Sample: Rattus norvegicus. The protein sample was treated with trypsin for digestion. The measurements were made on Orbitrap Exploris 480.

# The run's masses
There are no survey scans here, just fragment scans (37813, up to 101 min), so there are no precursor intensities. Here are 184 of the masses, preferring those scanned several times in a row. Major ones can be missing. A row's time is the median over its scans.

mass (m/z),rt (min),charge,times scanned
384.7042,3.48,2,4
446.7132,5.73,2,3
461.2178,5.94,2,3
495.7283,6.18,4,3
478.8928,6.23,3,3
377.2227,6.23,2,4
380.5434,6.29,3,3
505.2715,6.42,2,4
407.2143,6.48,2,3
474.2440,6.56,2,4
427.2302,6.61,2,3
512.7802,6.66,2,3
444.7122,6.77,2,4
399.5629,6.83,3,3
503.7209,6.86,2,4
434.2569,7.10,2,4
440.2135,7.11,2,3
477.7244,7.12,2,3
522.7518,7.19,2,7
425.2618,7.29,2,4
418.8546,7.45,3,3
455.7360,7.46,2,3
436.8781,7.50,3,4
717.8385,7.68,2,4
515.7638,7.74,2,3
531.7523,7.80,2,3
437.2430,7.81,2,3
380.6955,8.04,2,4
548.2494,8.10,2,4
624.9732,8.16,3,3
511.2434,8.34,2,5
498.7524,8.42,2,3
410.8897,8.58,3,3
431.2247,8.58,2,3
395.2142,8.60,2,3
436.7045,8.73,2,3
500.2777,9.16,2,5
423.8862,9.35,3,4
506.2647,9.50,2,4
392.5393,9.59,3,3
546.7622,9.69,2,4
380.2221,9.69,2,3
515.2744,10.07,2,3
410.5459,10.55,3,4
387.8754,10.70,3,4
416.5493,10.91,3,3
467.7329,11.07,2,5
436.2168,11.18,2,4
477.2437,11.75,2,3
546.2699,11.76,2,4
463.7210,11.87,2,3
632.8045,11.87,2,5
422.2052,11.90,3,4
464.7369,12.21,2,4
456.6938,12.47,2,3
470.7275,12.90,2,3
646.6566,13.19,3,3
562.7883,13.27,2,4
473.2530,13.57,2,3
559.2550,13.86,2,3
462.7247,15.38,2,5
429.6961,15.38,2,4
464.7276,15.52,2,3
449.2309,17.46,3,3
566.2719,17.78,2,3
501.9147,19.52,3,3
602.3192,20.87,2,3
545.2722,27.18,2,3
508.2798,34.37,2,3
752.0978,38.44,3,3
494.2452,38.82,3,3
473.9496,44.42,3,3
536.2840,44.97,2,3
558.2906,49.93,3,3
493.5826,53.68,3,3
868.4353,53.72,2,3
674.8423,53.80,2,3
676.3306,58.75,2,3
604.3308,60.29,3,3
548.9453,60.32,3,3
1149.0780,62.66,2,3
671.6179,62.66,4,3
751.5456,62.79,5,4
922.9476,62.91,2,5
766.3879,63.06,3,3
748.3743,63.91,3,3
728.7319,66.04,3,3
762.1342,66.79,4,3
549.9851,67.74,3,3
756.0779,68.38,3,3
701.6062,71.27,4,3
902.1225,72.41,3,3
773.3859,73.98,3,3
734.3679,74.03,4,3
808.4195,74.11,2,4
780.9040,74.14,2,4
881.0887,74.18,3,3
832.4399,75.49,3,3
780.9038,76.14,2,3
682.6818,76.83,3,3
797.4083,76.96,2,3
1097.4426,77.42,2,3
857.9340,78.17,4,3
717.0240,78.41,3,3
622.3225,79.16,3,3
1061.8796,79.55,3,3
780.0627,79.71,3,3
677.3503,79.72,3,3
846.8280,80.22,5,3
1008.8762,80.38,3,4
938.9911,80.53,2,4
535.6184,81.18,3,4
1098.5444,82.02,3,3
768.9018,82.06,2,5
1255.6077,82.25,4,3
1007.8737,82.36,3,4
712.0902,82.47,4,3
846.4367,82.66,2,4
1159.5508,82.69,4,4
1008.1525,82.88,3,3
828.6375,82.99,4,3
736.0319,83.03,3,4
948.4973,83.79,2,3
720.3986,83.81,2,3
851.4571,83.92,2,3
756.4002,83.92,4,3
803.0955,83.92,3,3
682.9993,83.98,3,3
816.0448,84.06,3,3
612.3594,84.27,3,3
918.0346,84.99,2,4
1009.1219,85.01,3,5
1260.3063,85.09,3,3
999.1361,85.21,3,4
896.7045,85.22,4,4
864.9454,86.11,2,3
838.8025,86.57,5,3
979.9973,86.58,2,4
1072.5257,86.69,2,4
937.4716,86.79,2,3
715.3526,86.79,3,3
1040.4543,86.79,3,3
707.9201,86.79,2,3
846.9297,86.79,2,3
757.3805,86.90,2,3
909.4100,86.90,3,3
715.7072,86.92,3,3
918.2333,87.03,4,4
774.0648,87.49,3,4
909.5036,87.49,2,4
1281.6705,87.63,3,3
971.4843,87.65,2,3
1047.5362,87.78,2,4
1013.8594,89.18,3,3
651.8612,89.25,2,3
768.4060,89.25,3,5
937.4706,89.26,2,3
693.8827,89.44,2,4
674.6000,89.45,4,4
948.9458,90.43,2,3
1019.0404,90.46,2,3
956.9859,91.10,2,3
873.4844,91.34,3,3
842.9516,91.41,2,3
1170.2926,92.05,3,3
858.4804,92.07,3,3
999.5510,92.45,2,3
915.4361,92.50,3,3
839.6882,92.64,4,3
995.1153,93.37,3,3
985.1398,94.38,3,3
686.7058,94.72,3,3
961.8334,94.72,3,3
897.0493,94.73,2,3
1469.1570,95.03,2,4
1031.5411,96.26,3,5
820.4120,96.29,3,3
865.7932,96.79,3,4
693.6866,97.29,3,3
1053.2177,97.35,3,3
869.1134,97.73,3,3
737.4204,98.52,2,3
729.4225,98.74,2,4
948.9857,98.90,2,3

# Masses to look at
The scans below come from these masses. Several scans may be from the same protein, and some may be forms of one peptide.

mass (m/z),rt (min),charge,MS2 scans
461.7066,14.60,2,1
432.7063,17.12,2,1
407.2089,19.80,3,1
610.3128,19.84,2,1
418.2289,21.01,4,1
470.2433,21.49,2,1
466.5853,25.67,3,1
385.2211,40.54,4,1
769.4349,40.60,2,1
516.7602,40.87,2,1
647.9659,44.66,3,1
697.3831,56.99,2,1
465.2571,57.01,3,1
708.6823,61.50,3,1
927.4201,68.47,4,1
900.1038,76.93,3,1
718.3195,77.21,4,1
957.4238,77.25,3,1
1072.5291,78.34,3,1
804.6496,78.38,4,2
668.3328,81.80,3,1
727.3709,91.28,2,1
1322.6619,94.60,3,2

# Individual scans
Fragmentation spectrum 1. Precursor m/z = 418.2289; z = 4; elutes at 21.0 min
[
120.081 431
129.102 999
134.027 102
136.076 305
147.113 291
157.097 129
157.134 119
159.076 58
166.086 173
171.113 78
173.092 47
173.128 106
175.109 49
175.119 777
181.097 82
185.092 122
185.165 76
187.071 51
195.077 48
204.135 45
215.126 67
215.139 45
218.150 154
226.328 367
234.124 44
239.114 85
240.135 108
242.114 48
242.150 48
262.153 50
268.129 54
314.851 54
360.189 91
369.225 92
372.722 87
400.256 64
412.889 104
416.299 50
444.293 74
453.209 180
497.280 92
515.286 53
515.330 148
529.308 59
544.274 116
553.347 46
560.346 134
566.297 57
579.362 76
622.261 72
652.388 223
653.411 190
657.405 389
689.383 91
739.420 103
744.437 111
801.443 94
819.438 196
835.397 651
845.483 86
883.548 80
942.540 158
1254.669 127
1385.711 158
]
Ions assigned:
129.102 → y1-H2O
147.113 → y1
314.851 → y9+++
360.189 → b4
372.722 → y7++
416.299 → y3
515.286 → y10++
544.274 → b6
560.346 → y5
657.405 → y6
744.437 → y7
845.483 → y8
942.540 → y9
Peptide call: SGKSPSPSPTSPGSLRK
Confidence: 99%

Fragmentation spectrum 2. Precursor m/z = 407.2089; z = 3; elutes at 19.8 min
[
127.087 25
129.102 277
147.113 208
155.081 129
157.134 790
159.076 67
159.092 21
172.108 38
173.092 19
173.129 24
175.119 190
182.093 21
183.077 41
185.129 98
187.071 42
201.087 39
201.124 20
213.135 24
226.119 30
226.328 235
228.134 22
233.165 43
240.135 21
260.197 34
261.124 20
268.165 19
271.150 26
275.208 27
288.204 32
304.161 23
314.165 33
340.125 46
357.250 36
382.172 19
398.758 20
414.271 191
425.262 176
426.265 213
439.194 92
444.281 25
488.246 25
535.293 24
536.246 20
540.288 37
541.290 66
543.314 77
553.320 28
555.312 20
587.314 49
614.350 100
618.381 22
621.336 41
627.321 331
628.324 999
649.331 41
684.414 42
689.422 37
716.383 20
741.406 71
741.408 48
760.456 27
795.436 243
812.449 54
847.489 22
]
Ions assigned:
129.102 → y1-H2O
147.113 → y1
159.076 → a2
187.071 → b2
275.208 → y2
618.381 → y5
689.422 → y6
760.456 → y7
847.489 → y8
Peptide call: ADDASAATIEKK
Confidence: 90%
Probable co-eluting peptide: QAAEGPLK (2+), giving y2 260.197, y3 357.250, y4 414.271, y5 543.314, y6 614.350

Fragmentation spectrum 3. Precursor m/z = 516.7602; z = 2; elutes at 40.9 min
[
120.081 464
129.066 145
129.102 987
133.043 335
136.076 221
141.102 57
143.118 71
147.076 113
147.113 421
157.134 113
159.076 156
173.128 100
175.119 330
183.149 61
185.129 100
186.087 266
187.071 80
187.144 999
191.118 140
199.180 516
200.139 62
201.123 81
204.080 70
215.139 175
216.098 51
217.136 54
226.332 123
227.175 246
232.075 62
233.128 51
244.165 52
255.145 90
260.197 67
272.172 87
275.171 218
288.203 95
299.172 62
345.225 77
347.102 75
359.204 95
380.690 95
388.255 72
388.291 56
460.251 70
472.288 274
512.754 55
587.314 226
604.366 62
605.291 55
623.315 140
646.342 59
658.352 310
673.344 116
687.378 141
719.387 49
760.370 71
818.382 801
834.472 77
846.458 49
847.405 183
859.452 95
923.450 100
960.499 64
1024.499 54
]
Ions assigned:
133.043 → imm. C(cam)
175.119 → y1
187.144 → a2
215.139 → b2
255.145 → y2-NH3
272.172 → y2
347.102 → internal C(cam)AD
359.204 → y3
472.288 → y4
587.314 → y5
658.352 → y6
818.382 → y7
Peptide call: TLC(cam)ADLSPR
Confidence: 99%

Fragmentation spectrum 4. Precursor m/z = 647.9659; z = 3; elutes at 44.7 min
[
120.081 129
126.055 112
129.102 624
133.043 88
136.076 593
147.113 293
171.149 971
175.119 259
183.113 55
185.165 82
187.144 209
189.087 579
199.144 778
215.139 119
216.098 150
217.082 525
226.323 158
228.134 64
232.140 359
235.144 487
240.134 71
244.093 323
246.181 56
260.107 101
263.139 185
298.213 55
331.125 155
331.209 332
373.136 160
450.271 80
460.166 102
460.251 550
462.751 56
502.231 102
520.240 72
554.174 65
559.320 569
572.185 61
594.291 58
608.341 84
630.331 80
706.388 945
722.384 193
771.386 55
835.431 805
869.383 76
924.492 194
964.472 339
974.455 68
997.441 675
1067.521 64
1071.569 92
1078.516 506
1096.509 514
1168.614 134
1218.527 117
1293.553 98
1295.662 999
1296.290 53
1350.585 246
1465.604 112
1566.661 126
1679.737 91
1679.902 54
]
Ions assigned:
129.102 → y1-H2O
133.043 → imm. C(cam)
136.076 → imm. Y
147.113 → y1
235.144 → a2
263.139 → b2
594.291 → y5
722.384 → y6
1293.553 → y11
1350.585 → y12
1465.604 → y13
1566.661 → y14
1679.737 → y15
Peptide call: YVLTDGPDDDEKSC(cam)SLK
Confidence: 99%
Probable co-eluting peptide: SENEEFVEVGR (2+), giving y1 175.119, b2 217.082, y2 232.140, b3 331.125, y3 331.209, b4 460.166, y4 460.251, y5 559.320, y6 706.388, y7 835.431, y8 964.472, y9 1078.516

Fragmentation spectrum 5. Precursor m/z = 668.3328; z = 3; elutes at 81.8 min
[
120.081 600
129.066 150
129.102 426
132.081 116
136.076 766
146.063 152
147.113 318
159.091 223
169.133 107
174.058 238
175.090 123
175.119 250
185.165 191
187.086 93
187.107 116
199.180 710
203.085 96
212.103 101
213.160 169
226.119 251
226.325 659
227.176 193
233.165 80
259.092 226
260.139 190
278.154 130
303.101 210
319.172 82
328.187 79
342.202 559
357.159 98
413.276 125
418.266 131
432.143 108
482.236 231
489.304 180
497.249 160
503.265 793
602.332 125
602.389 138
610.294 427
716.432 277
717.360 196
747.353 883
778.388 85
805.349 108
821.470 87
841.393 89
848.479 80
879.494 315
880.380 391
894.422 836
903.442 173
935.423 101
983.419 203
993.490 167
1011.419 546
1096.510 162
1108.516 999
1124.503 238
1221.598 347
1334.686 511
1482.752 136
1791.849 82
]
Ions assigned:
129.102 → y1-H2O
136.076 → imm. Y
147.113 → y1
418.266 → y4
489.304 → y5
602.389 → y6
716.432 → y7
805.349 → b7-H2O
879.494 → y8
880.380 → b8
983.419 → a9
1011.419 → b9
1096.510 → a10
1124.503 → b10
Peptide call: YTERDASGMLYNLASAIK
Confidence: 90%

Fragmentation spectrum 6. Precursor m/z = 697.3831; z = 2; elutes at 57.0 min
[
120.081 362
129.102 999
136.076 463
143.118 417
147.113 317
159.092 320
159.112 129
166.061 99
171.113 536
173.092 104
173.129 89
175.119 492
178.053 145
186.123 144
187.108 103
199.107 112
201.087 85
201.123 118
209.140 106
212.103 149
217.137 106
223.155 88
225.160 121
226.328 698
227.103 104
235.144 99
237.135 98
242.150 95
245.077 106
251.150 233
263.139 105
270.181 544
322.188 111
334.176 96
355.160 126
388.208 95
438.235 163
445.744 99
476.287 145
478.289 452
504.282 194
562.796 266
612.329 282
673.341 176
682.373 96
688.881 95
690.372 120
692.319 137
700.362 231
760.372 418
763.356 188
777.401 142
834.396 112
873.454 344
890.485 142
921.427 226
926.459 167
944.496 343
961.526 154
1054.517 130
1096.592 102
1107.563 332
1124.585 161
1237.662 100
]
Ions assigned:
120.081 → imm. F
136.076 → imm. Y
143.118 → a2
171.113 → b2
173.129 → internal IS-CO
175.119 → y1
201.123 → internal IS
235.144 → internal VY-CO
263.139 → internal VY
270.181 → b3
322.188 → y2
334.176 → internal VYA
445.744 → y7++
476.287 → a5
478.289 → y3
504.282 → b5
562.796 → y9++
612.329 → y10++
673.341 → y5-NH3
690.372 → y5
760.372 → y6-NH3
777.401 → y6
873.454 → y7-NH3
890.485 → y7
944.496 → y8-NH3
961.526 → y8
1107.563 → y9-NH3
1124.585 → y9
Peptide call: GIVYAISPDRFR
Confidence: 99%

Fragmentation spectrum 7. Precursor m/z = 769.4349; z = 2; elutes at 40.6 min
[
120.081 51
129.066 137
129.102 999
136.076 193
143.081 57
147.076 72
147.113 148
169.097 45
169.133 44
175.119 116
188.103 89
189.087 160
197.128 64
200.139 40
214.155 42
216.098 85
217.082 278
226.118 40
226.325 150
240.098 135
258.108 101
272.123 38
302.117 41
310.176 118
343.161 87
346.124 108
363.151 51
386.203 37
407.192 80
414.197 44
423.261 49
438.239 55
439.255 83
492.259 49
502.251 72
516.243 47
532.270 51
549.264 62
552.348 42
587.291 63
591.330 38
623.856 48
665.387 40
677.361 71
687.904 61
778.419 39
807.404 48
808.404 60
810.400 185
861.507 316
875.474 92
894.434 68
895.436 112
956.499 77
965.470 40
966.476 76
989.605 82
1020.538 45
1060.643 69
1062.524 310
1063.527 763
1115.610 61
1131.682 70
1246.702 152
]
Ions assigned:
129.102 → y1-H2O
136.076 → imm. Y
147.113 → y1
258.108 → internal DAA
310.176 → y2
386.203 → internal KDAA
407.192 → b3
423.261 → y3
439.255 → internal PVIE
549.264 → b5
623.856 → y11++
665.387 → y5
677.361 → b6
687.904 → y12++
861.507 → y7
989.605 → y8
1060.643 → y9
1115.610 → b10
1131.682 → y10
1246.702 → y11
Peptide call: YKDAAKPVIELYK
Confidence: 99%

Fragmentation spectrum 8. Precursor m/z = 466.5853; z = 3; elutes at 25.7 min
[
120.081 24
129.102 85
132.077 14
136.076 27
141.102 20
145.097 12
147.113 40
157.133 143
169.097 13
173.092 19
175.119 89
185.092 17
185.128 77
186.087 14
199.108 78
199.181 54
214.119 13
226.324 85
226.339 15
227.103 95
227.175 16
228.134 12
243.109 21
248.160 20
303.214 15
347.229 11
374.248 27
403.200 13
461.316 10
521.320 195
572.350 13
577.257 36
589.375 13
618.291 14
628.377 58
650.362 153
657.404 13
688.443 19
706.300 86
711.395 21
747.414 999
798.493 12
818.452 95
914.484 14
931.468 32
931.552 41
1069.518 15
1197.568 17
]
Ions assigned:
129.102 → y1-H2O
147.113 → y1
185.092 → b2
303.214 → y2
657.404 → y6
Peptide call: SPSPSPTSPGSLRK
Confidence: 90%

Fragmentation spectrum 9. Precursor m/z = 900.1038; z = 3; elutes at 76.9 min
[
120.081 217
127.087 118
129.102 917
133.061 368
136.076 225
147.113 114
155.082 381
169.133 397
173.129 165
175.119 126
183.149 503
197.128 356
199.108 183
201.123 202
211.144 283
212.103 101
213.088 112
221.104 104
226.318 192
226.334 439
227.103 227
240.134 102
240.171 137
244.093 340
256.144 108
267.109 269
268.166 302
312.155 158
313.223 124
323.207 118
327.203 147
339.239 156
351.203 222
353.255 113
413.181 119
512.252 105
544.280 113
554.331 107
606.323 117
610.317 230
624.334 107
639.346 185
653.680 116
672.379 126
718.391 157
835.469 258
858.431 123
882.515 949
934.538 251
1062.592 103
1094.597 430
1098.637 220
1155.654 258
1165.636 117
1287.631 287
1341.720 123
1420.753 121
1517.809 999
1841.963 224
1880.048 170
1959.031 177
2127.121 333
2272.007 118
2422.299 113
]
Ions assigned: none
Peptide call: unknown

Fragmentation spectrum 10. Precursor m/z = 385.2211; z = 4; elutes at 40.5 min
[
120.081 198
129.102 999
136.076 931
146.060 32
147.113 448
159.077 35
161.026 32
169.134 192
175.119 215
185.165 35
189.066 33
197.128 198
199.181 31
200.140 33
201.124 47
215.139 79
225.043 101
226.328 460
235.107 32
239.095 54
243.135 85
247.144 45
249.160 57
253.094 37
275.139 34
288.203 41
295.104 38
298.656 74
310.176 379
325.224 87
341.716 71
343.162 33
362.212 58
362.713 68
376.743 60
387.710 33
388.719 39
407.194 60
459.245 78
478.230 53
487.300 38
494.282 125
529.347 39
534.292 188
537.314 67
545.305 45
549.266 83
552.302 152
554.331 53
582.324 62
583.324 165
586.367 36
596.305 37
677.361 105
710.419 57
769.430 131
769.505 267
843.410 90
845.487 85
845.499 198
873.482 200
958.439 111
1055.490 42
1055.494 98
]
The same neutral mass as scan 7, at another charge and at about the same time. Recurring here: scan 7's b3, b5, b6, y1 and y2.
Ions assigned:
129.102 → y1-H2O
136.076 → imm. Y
147.113 → y1
275.139 → b5++
310.176 → y2
325.224 → internal KPV
387.710 → b7++
407.194 → b3
478.230 → b4
534.292 → y4-H2O
549.266 → b5
552.302 → y4
677.361 → b6
769.430 → precursor++
845.487 → a8
873.482 → b8
Peptide call: YKDAAKPVIELYK
Confidence: 99%
Probable co-eluting peptide: VPDFSDYRR (3+), giving y1 175.119, b2 197.128, y3 494.282, y6 843.410, y7 958.439, y8 1055.490

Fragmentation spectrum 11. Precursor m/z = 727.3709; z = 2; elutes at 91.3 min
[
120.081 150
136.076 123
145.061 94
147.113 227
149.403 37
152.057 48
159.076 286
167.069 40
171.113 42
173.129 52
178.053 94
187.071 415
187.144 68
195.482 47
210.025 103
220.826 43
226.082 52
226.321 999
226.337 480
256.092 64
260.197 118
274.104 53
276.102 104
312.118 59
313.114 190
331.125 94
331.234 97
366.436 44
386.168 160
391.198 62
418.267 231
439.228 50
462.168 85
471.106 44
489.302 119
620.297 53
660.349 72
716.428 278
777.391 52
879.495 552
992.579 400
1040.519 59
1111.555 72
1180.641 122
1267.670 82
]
Compared with scan 5, this peptide measures about 549.25 Da lighter. Recurring here: that scan's y1, y4, y5, y7 and y8. Shifted by that mass: that scan's b8 to 331.125 (b4 here), b9 to 462.168 (b5 here).
Ions assigned:
136.076 → imm. Y
145.061 → internal SG
147.113 → y1
159.076 → a2
187.071 → b2
256.092 → b3-H2O
260.197 → y2
274.104 → b3
276.102 → internal SGM
313.114 → b4-H2O
331.125 → b4
331.234 → y3
391.198 → internal LYN
418.267 → y4
462.168 → b5
489.302 → y5
716.428 → y7
879.495 → y8
992.579 → y9
1180.641 → y11
1267.670 → y12
Peptide call: DASGMLYNLASAIK
Confidence: 99%

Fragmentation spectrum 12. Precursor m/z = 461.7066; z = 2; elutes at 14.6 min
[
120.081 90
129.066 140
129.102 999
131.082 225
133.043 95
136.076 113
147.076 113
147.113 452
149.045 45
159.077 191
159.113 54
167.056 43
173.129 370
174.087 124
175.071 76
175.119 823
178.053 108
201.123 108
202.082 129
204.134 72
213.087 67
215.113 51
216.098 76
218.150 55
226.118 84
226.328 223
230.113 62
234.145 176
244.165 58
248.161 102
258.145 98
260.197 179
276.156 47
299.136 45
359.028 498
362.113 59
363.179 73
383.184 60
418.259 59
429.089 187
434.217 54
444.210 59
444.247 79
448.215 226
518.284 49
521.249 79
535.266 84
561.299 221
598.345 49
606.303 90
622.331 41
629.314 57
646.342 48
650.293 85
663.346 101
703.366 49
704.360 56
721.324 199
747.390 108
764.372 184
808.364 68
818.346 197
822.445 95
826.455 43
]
Ions assigned:
174.087 → a2
175.119 → y1
202.082 → b2
363.179 → y3
434.217 → y4
521.249 → y5
650.293 → y6
721.324 → y7
808.364 → y8
Peptide call: NSAESAGMR
Confidence: 98%

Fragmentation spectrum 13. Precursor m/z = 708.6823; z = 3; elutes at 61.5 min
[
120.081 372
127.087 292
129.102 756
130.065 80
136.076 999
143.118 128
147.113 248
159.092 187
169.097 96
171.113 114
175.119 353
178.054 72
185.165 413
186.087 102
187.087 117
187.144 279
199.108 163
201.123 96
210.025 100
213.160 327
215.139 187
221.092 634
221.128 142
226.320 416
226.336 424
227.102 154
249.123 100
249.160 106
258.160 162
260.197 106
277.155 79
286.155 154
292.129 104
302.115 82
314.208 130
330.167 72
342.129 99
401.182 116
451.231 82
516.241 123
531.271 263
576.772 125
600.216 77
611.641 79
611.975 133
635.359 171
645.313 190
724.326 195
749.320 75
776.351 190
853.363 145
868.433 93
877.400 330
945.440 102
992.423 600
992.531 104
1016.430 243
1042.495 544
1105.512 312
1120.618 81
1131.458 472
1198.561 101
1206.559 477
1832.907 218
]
Ions assigned:
120.081 → imm. F
129.102 → y1-H2O
136.076 → imm. Y
147.113 → y1
221.092 → b2
260.197 → y2
292.129 → b3
342.129 → internal PED
600.216 → internal PEDEE
611.641 → y15+++
611.975 → y15+++ iso1
635.359 → y5
868.433 → y14++
992.531 → y8
1120.618 → y9
1832.907 → y15
Peptide call: YGAPEDEELKTQQPFMLK
Confidence: 90%
Probable co-eluting peptide: VWDYETGDFER (2+), giving y1 175.119, b2 286.155, b3 401.182, y3 451.231, y6 724.326, y7 853.363, y8 1016.430, y9 1131.458

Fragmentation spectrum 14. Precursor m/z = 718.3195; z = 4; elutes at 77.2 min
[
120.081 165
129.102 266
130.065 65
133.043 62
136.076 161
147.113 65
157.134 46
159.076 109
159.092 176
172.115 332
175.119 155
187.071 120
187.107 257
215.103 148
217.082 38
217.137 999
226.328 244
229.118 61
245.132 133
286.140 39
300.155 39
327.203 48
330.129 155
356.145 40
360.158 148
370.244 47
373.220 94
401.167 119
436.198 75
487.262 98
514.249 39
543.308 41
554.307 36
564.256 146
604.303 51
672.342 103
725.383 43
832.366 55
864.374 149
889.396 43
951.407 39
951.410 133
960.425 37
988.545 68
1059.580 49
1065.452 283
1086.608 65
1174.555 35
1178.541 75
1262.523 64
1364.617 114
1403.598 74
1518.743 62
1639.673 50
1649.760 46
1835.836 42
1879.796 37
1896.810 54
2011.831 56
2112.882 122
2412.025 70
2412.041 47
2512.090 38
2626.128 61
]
Ions assigned:
133.043 → imm. C(cam)
136.076 → imm. Y
159.076 → internal DA-CO
159.092 → imm. W
175.119 → y1
187.071 → internal DA
187.107 → internal DV-CO
215.103 → internal DV
217.082 → internal TD
217.137 → a2
229.118 → internal ID
245.132 → b2
286.140 → internal VDA
300.155 → internal DAL
330.129 → internal DVD
360.158 → b3
401.167 → internal DVDA
436.198 → y3
564.256 → y4
864.374 → y6
951.410 → y7
960.425 → b16++
1065.452 → y8
1178.541 → y9
1364.617 → y10
1639.673 → y12
1879.796 → y14-NH3
1896.810 → y14
2011.831 → y15
2112.882 → y16
2412.041 → y19
2626.128 → y21
Peptide call: MIDVDALTDKEC(cam)DWLNSYHQTC(cam)R
Confidence: 99%
Probable co-eluting peptide: AKVAPEEVSEVIFGHVLTAGC(cam)GQNPTR (4+), giving b4 370.244, y3 373.220, y4 487.262, y6 672.342, b7 725.383, y8 889.396, y11 1174.555

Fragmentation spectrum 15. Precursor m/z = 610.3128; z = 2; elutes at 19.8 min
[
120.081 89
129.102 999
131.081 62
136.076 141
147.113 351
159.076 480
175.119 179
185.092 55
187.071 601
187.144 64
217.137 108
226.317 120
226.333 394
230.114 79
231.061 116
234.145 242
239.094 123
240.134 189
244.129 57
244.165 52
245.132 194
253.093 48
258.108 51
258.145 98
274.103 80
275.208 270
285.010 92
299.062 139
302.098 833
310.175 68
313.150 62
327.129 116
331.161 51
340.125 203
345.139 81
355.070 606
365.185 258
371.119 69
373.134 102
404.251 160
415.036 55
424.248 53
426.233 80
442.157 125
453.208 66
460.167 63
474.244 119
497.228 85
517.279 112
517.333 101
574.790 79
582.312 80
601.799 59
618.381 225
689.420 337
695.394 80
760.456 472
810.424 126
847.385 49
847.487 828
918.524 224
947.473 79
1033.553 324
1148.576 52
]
Same neutral mass as scan 2, at another charge and at about the same time. Recurring here: scan 2's b2, y1, y2, y5, y6, y7 and y8.
Ions assigned:
129.102 → y1-H2O
147.113 → y1
159.076 → a2
187.071 → b2
230.114 → internal ASA
231.061 → internal DD
240.134 → internal EK-H2O
244.129 → internal AAT
258.145 → internal EK
274.103 → a3
275.208 → y2
302.098 → b3
331.161 → internal SAAT
345.139 → a4
373.134 → b4
404.251 → y3
424.248 → y8++
442.157 → b5-H2O
460.167 → b5
517.279 → y10++
517.333 → y4
574.790 → y11++
601.799 → precursor-NH3++
618.381 → y5
689.420 → y6
760.456 → y7
847.487 → y8
918.524 → y9
1033.553 → y10
1148.576 → y11
Peptide call: ADDASAATIEKK
Confidence: 99%

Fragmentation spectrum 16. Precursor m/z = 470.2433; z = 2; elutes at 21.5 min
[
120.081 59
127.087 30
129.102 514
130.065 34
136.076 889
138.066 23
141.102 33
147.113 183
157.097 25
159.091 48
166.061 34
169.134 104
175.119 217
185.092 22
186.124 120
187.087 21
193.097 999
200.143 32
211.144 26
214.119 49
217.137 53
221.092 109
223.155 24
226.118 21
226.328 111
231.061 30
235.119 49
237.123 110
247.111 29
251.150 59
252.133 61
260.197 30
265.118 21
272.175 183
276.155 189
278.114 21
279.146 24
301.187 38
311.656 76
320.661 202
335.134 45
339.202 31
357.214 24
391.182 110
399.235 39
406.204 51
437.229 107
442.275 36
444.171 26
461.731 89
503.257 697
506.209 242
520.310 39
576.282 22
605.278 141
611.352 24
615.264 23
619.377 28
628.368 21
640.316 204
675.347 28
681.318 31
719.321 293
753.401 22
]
Ions assigned:
159.091 → imm. W
175.119 → y1
252.133 → y5++
272.175 → a2
311.656 → y6-H2O++
320.661 → y6++
406.204 → y4
437.229 → b3
461.731 → precursor-NH3++
503.257 → y5
640.316 → y6
753.401 → y7
Peptide call: WIHPSSGR
Confidence: 99%

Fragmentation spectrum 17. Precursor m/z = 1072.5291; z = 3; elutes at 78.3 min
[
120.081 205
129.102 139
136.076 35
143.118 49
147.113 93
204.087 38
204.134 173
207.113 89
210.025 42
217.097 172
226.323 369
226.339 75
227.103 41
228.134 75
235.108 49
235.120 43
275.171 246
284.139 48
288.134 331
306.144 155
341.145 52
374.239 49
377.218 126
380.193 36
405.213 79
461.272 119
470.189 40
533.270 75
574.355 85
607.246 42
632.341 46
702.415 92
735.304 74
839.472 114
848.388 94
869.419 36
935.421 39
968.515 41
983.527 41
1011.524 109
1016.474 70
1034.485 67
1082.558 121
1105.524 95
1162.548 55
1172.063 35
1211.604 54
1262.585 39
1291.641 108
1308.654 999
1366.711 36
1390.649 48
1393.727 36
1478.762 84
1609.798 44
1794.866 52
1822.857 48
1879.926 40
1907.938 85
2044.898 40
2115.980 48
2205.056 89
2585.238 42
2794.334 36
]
Ions assigned:
120.081 → imm. F
129.102 → y1-H2O
147.113 → y1
204.134 → y2
207.113 → a2
217.097 → b2-H2O
227.103 → internal PE
228.134 → internal VQ
235.108 → b2
235.120 → internal HP
275.171 → y3
284.139 → internal PW
288.134 → b3-H2O
306.144 → b3
341.145 → internal PEN
374.239 → y4
377.218 → a4
380.193 → internal LEH
405.213 → b4
461.272 → y5
470.189 → internal PENE
533.270 → b5
574.355 → y6
607.246 → internal PENEH
632.341 → b6
702.415 → y7
735.304 → internal PENEHQ
839.472 → y8
869.419 → b15++
968.515 → y9
983.527 → a9
1011.524 → b9
1082.558 → y10
1162.548 → y21-H2O++
1211.604 → y11
1308.654 → y12
1393.727 → b12
1478.762 → y14
1822.857 → y17
1879.926 → a17
1907.938 → b17
2205.056 → y20
2794.334 → y25-NH3
Peptide call: FSAVQVLEHPWVNDDGLPENEHQLSVAGK
Confidence: 99%

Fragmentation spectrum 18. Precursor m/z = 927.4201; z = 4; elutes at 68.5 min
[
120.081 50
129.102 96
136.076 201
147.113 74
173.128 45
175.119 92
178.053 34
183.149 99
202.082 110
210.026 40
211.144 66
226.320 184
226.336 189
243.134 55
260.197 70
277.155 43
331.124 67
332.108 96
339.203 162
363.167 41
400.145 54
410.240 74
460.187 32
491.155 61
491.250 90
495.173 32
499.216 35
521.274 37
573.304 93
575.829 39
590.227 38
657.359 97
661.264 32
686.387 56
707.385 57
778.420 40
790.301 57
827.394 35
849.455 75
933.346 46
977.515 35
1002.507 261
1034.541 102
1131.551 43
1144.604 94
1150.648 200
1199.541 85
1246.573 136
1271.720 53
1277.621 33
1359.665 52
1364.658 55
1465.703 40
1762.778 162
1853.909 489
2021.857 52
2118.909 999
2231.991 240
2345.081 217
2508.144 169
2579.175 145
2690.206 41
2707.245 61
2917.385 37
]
Ions assigned:
136.076 → imm. Y
175.119 → y1
183.149 → internal PI-CO
202.082 → b2
211.144 → internal PI
277.155 → internal YI
331.124 → b3
339.203 → internal PIQ
363.167 → internal QAY
410.240 → internal PIQA
460.187 → internal EC(cam)VA
491.155 → b4
491.250 → y3
573.304 → internal PIQAY
590.227 → b5
661.264 → b6
686.387 → internal PIQAYI
790.301 → b7
1199.541 → b11
1762.778 → y14
2021.857 → y17
2118.909 → y18
2231.991 → y19
2345.081 → y20
2508.144 → y21
2579.175 → y22
2690.206 → y23-NH3
2707.245 → y23
2917.385 → y25
Peptide call: NSEC(cam)VAEPIQAYIIPSGDAHQSEYIAPC(cam)DC(cam)RR
Confidence: 99%

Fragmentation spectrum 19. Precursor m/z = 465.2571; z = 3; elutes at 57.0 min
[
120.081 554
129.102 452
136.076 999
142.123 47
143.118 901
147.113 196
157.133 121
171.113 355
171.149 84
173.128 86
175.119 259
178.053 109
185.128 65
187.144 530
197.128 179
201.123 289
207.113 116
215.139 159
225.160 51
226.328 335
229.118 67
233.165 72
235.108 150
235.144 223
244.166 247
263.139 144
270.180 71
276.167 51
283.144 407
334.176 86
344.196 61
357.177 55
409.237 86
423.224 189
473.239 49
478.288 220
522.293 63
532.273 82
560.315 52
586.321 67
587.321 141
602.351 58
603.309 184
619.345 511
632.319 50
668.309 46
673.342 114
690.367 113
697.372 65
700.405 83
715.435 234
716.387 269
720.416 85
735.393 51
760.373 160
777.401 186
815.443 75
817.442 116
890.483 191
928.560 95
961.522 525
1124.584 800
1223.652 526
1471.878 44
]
Same neutral mass as scan 6, at another charge and at about the same time. Shared peaks include scan 6's b3, y1, y3, y5, y6, y7, y8 and y9.
Ions assigned:
120.081 → imm. F
136.076 → imm. Y
143.118 → a2
157.133 → internal AI-CO
171.113 → b2
173.128 → internal IS-CO
175.119 → y1
185.128 → internal AI
201.123 → internal IS
207.113 → internal YA-CO
235.108 → internal YA
235.144 → internal VY-CO
263.139 → internal VY
270.180 → b3
334.176 → internal VYA
478.288 → y3
673.342 → y5-NH3
690.367 → y5
760.373 → y6-NH3
777.401 → y6
890.483 → y7
961.522 → y8
1124.584 → y9
1223.652 → y10
Peptide call: GIVYAISPDRFR
Confidence: 99%

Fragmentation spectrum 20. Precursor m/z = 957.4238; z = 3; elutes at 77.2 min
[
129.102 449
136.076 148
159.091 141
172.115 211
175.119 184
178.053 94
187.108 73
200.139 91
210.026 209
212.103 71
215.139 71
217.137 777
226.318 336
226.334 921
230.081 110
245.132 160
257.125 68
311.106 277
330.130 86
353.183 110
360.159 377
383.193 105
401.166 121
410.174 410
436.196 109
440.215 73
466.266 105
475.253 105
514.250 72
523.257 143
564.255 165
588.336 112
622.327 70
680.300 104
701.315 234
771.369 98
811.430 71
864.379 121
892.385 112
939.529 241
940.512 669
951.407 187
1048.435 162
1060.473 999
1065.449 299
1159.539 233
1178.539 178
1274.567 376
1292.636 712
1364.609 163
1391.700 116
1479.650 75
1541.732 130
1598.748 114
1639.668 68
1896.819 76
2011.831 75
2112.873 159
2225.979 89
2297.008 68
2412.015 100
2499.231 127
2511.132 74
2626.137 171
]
The same neutral mass as scan 14, in a different charge state and at about the same time. The peaks in common include that scan's y9, y10, y12, y14, y15, y16, y19 and y21.
Ions assigned:
136.076 → imm. Y
159.091 → imm. W
175.119 → y1
217.137 → a2
245.132 → b2
330.130 → internal DVD
360.159 → b3
401.166 → internal DVDA
436.196 → y3
564.255 → y4
701.315 → y5
864.379 → y6
951.407 → y7
1048.435 → y8-NH3
1065.449 → y8
1178.539 → y9
1364.609 → y10
1479.650 → y11
1639.668 → y12
1896.819 → y14
2011.831 → y15
2112.873 → y16
2225.979 → y17
2297.008 → y18
2412.015 → y19
2511.132 → y20
2626.137 → y21
Peptide call: MIDVDALTDKEC(cam)DWLNSYHQTC(cam)R
Confidence: 99%

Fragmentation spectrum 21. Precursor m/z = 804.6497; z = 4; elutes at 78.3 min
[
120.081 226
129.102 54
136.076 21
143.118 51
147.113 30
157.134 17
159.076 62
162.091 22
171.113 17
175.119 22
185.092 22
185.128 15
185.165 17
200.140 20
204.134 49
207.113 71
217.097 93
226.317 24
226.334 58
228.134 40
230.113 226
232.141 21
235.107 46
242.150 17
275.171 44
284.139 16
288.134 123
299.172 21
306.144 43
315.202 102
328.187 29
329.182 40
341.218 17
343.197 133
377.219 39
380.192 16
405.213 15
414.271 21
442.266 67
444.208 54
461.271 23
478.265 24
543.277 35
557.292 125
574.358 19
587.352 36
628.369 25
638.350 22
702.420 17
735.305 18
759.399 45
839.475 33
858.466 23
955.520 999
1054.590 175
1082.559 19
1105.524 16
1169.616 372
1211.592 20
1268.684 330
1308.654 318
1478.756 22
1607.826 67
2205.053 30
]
Same neutral mass as scan 17, in a different charge state and at about the same time. Shared peaks include scan 17's y6, y7, y8, y10, y11, y12, y14 and y20.
Ions assigned:
120.081 → imm. F
129.102 → y1-H2O
147.113 → y1
204.134 → y2
207.113 → a2
217.097 → b2-H2O
228.134 → internal VAG
235.107 → b2
275.171 → y3
288.134 → b3-H2O
299.172 → internal AVQ
306.144 → b3
329.182 → internal QLS
341.218 → internal QVL
343.197 → y7-NH3++
377.219 → a4
380.192 → internal LEH
405.213 → b4
461.271 → y5
574.358 → y6
702.420 → y7
735.305 → internal PENEHQ
839.475 → y8
1082.559 → y10
1211.592 → y11
1308.654 → y12
1478.756 → y14
2205.053 → y20
Peptide call: FSAVQVLEHPWVNDDGLPENEHQLSVAGK
Confidence: 99%

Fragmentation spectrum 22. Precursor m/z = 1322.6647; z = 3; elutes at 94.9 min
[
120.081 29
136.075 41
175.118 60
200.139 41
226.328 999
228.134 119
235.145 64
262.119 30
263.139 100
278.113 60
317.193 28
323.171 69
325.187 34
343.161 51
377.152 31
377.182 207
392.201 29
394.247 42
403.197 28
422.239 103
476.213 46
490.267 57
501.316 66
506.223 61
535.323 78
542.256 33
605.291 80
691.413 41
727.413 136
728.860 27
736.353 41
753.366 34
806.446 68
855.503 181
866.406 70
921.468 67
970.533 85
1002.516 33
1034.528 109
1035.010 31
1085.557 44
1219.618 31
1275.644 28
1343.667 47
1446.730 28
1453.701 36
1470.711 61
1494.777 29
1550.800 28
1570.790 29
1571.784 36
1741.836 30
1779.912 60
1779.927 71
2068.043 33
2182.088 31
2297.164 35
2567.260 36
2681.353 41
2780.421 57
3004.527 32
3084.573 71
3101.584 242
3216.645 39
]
Ions assigned:
120.081 → imm. F
136.075 → imm. Y
175.118 → y1
235.145 → a2
263.139 → b2
317.193 → y3
323.171 → internal PPQ
325.187 → internal PQV
343.161 → internal NLD
377.182 → b3
422.239 → internal PPQV
490.267 → b4
501.316 → y5
506.223 → internal YNLD
535.323 → internal PPQVL
605.291 → b5
727.413 → y7
855.503 → y8
866.406 → b7
970.533 → y9
1085.557 → y10
1453.701 → y13-NH3
1470.711 → y13
1550.800 → y29++
1779.927 → y16
Peptide call: VYNLDFNPPQVLGVDDITGEPLVQQEDDKPEALAAR
Confidence: 90%

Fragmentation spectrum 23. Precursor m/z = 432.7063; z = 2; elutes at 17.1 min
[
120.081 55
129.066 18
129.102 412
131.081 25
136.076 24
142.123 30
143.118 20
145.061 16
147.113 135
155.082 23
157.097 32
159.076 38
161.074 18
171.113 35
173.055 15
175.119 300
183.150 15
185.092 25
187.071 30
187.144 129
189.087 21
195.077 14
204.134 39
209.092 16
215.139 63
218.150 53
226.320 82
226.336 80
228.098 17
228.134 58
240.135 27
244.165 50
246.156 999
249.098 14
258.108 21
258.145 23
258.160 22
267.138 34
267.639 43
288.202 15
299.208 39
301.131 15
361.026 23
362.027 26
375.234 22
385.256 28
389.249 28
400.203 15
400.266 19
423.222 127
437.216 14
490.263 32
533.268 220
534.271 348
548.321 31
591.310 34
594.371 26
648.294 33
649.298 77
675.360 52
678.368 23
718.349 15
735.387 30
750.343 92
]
Ions assigned:
145.061 → a2
173.055 → b2
175.119 → y1
375.234 → y3
490.263 → y4
591.310 → y5
Peptide call: DGTTDVTR
Confidence: 90%

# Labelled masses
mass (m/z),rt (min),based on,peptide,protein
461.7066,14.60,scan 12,NSAESAGMR,Xpnpep1
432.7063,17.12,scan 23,DGTTDVTR,Xpnpep1
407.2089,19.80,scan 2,ADDASAATIEKK,Wbp11
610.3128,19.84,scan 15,ADDASAATIEKK,Wbp11
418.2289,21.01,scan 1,SGKSPSPSPTSPGSLRK,Dclk1
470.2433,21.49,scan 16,WIHPSSGR,Ak4
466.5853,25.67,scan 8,SPSPSPTSPGSLRK,Dclk1
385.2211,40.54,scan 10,YKDAAKPVIELYK,Ak4
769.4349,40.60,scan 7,YKDAAKPVIELYK,Ak4
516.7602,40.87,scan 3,TLC(cam)ADLSPR,Xpnpep1
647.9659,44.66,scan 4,YVLTDGPDDDEKSC(cam)SLK,Tbce
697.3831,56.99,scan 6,GIVYAISPDRFR,Dclk1
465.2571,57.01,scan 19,GIVYAISPDRFR,Dclk1
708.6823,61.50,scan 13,YGAPEDEELKTQQPFMLK,Tbce
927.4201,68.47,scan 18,NSEC(cam)VAEPIQAYIIPSGDAHQSEYIAPC(cam)DC(cam)RR,Xpnpep1
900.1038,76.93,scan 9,unassigned,-
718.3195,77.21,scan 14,MIDVDALTDKEC(cam)DWLNSYHQTC(cam)R,Xpnpep1
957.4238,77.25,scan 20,MIDVDALTDKEC(cam)DWLNSYHQTC(cam)R,Xpnpep1
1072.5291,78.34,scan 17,FSAVQVLEHPWVNDDGLPENEHQLSVAGK,Dclk1
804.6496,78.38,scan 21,FSAVQVLEHPWVNDDGLPENEHQLSVAGK,Dclk1
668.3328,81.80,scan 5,YTERDASGMLYNLASAIK,Dclk1
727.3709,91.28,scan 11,DASGMLYNLASAIK,Dclk1
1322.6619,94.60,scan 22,VYNLDFNPPQVLGVDDITGEPLVQQEDDKPEALAAR,Ak4

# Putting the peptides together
- Scans 1, 5, 6, 8, 11, 17, 19 and 21: 6 peptides of Serine/threonine-protein kinase DCLK1 (Dclk1, A0A8I5ZWQ8). These scans cover residues 71-82, 327-343, 499-516 and 652-680 of its 756 residues.
- Scans 3, 12, 14, 18, 20 and 23: 5 peptides of Xaa-Pro aminopeptidase 1 (Xpnpep1, O54975). These scans cover residues 19-50, 277-285, 323-331, 422-429 and 571-593 of its 623 residues.
- Scans 4 and 13: 2 peptides of Tubulin-specific chaperone E (Tbce, Q5FVQ9). These scans cover residues 89-105 and 422-439 of its 524 residues.
- Scans 7, 10, 16 and 22: 3 peptides of Adenylate kinase 4, mitochondrial (Ak4, Q9WUS0). These scans cover residues 127-170 and 174-186 of its 223 residues.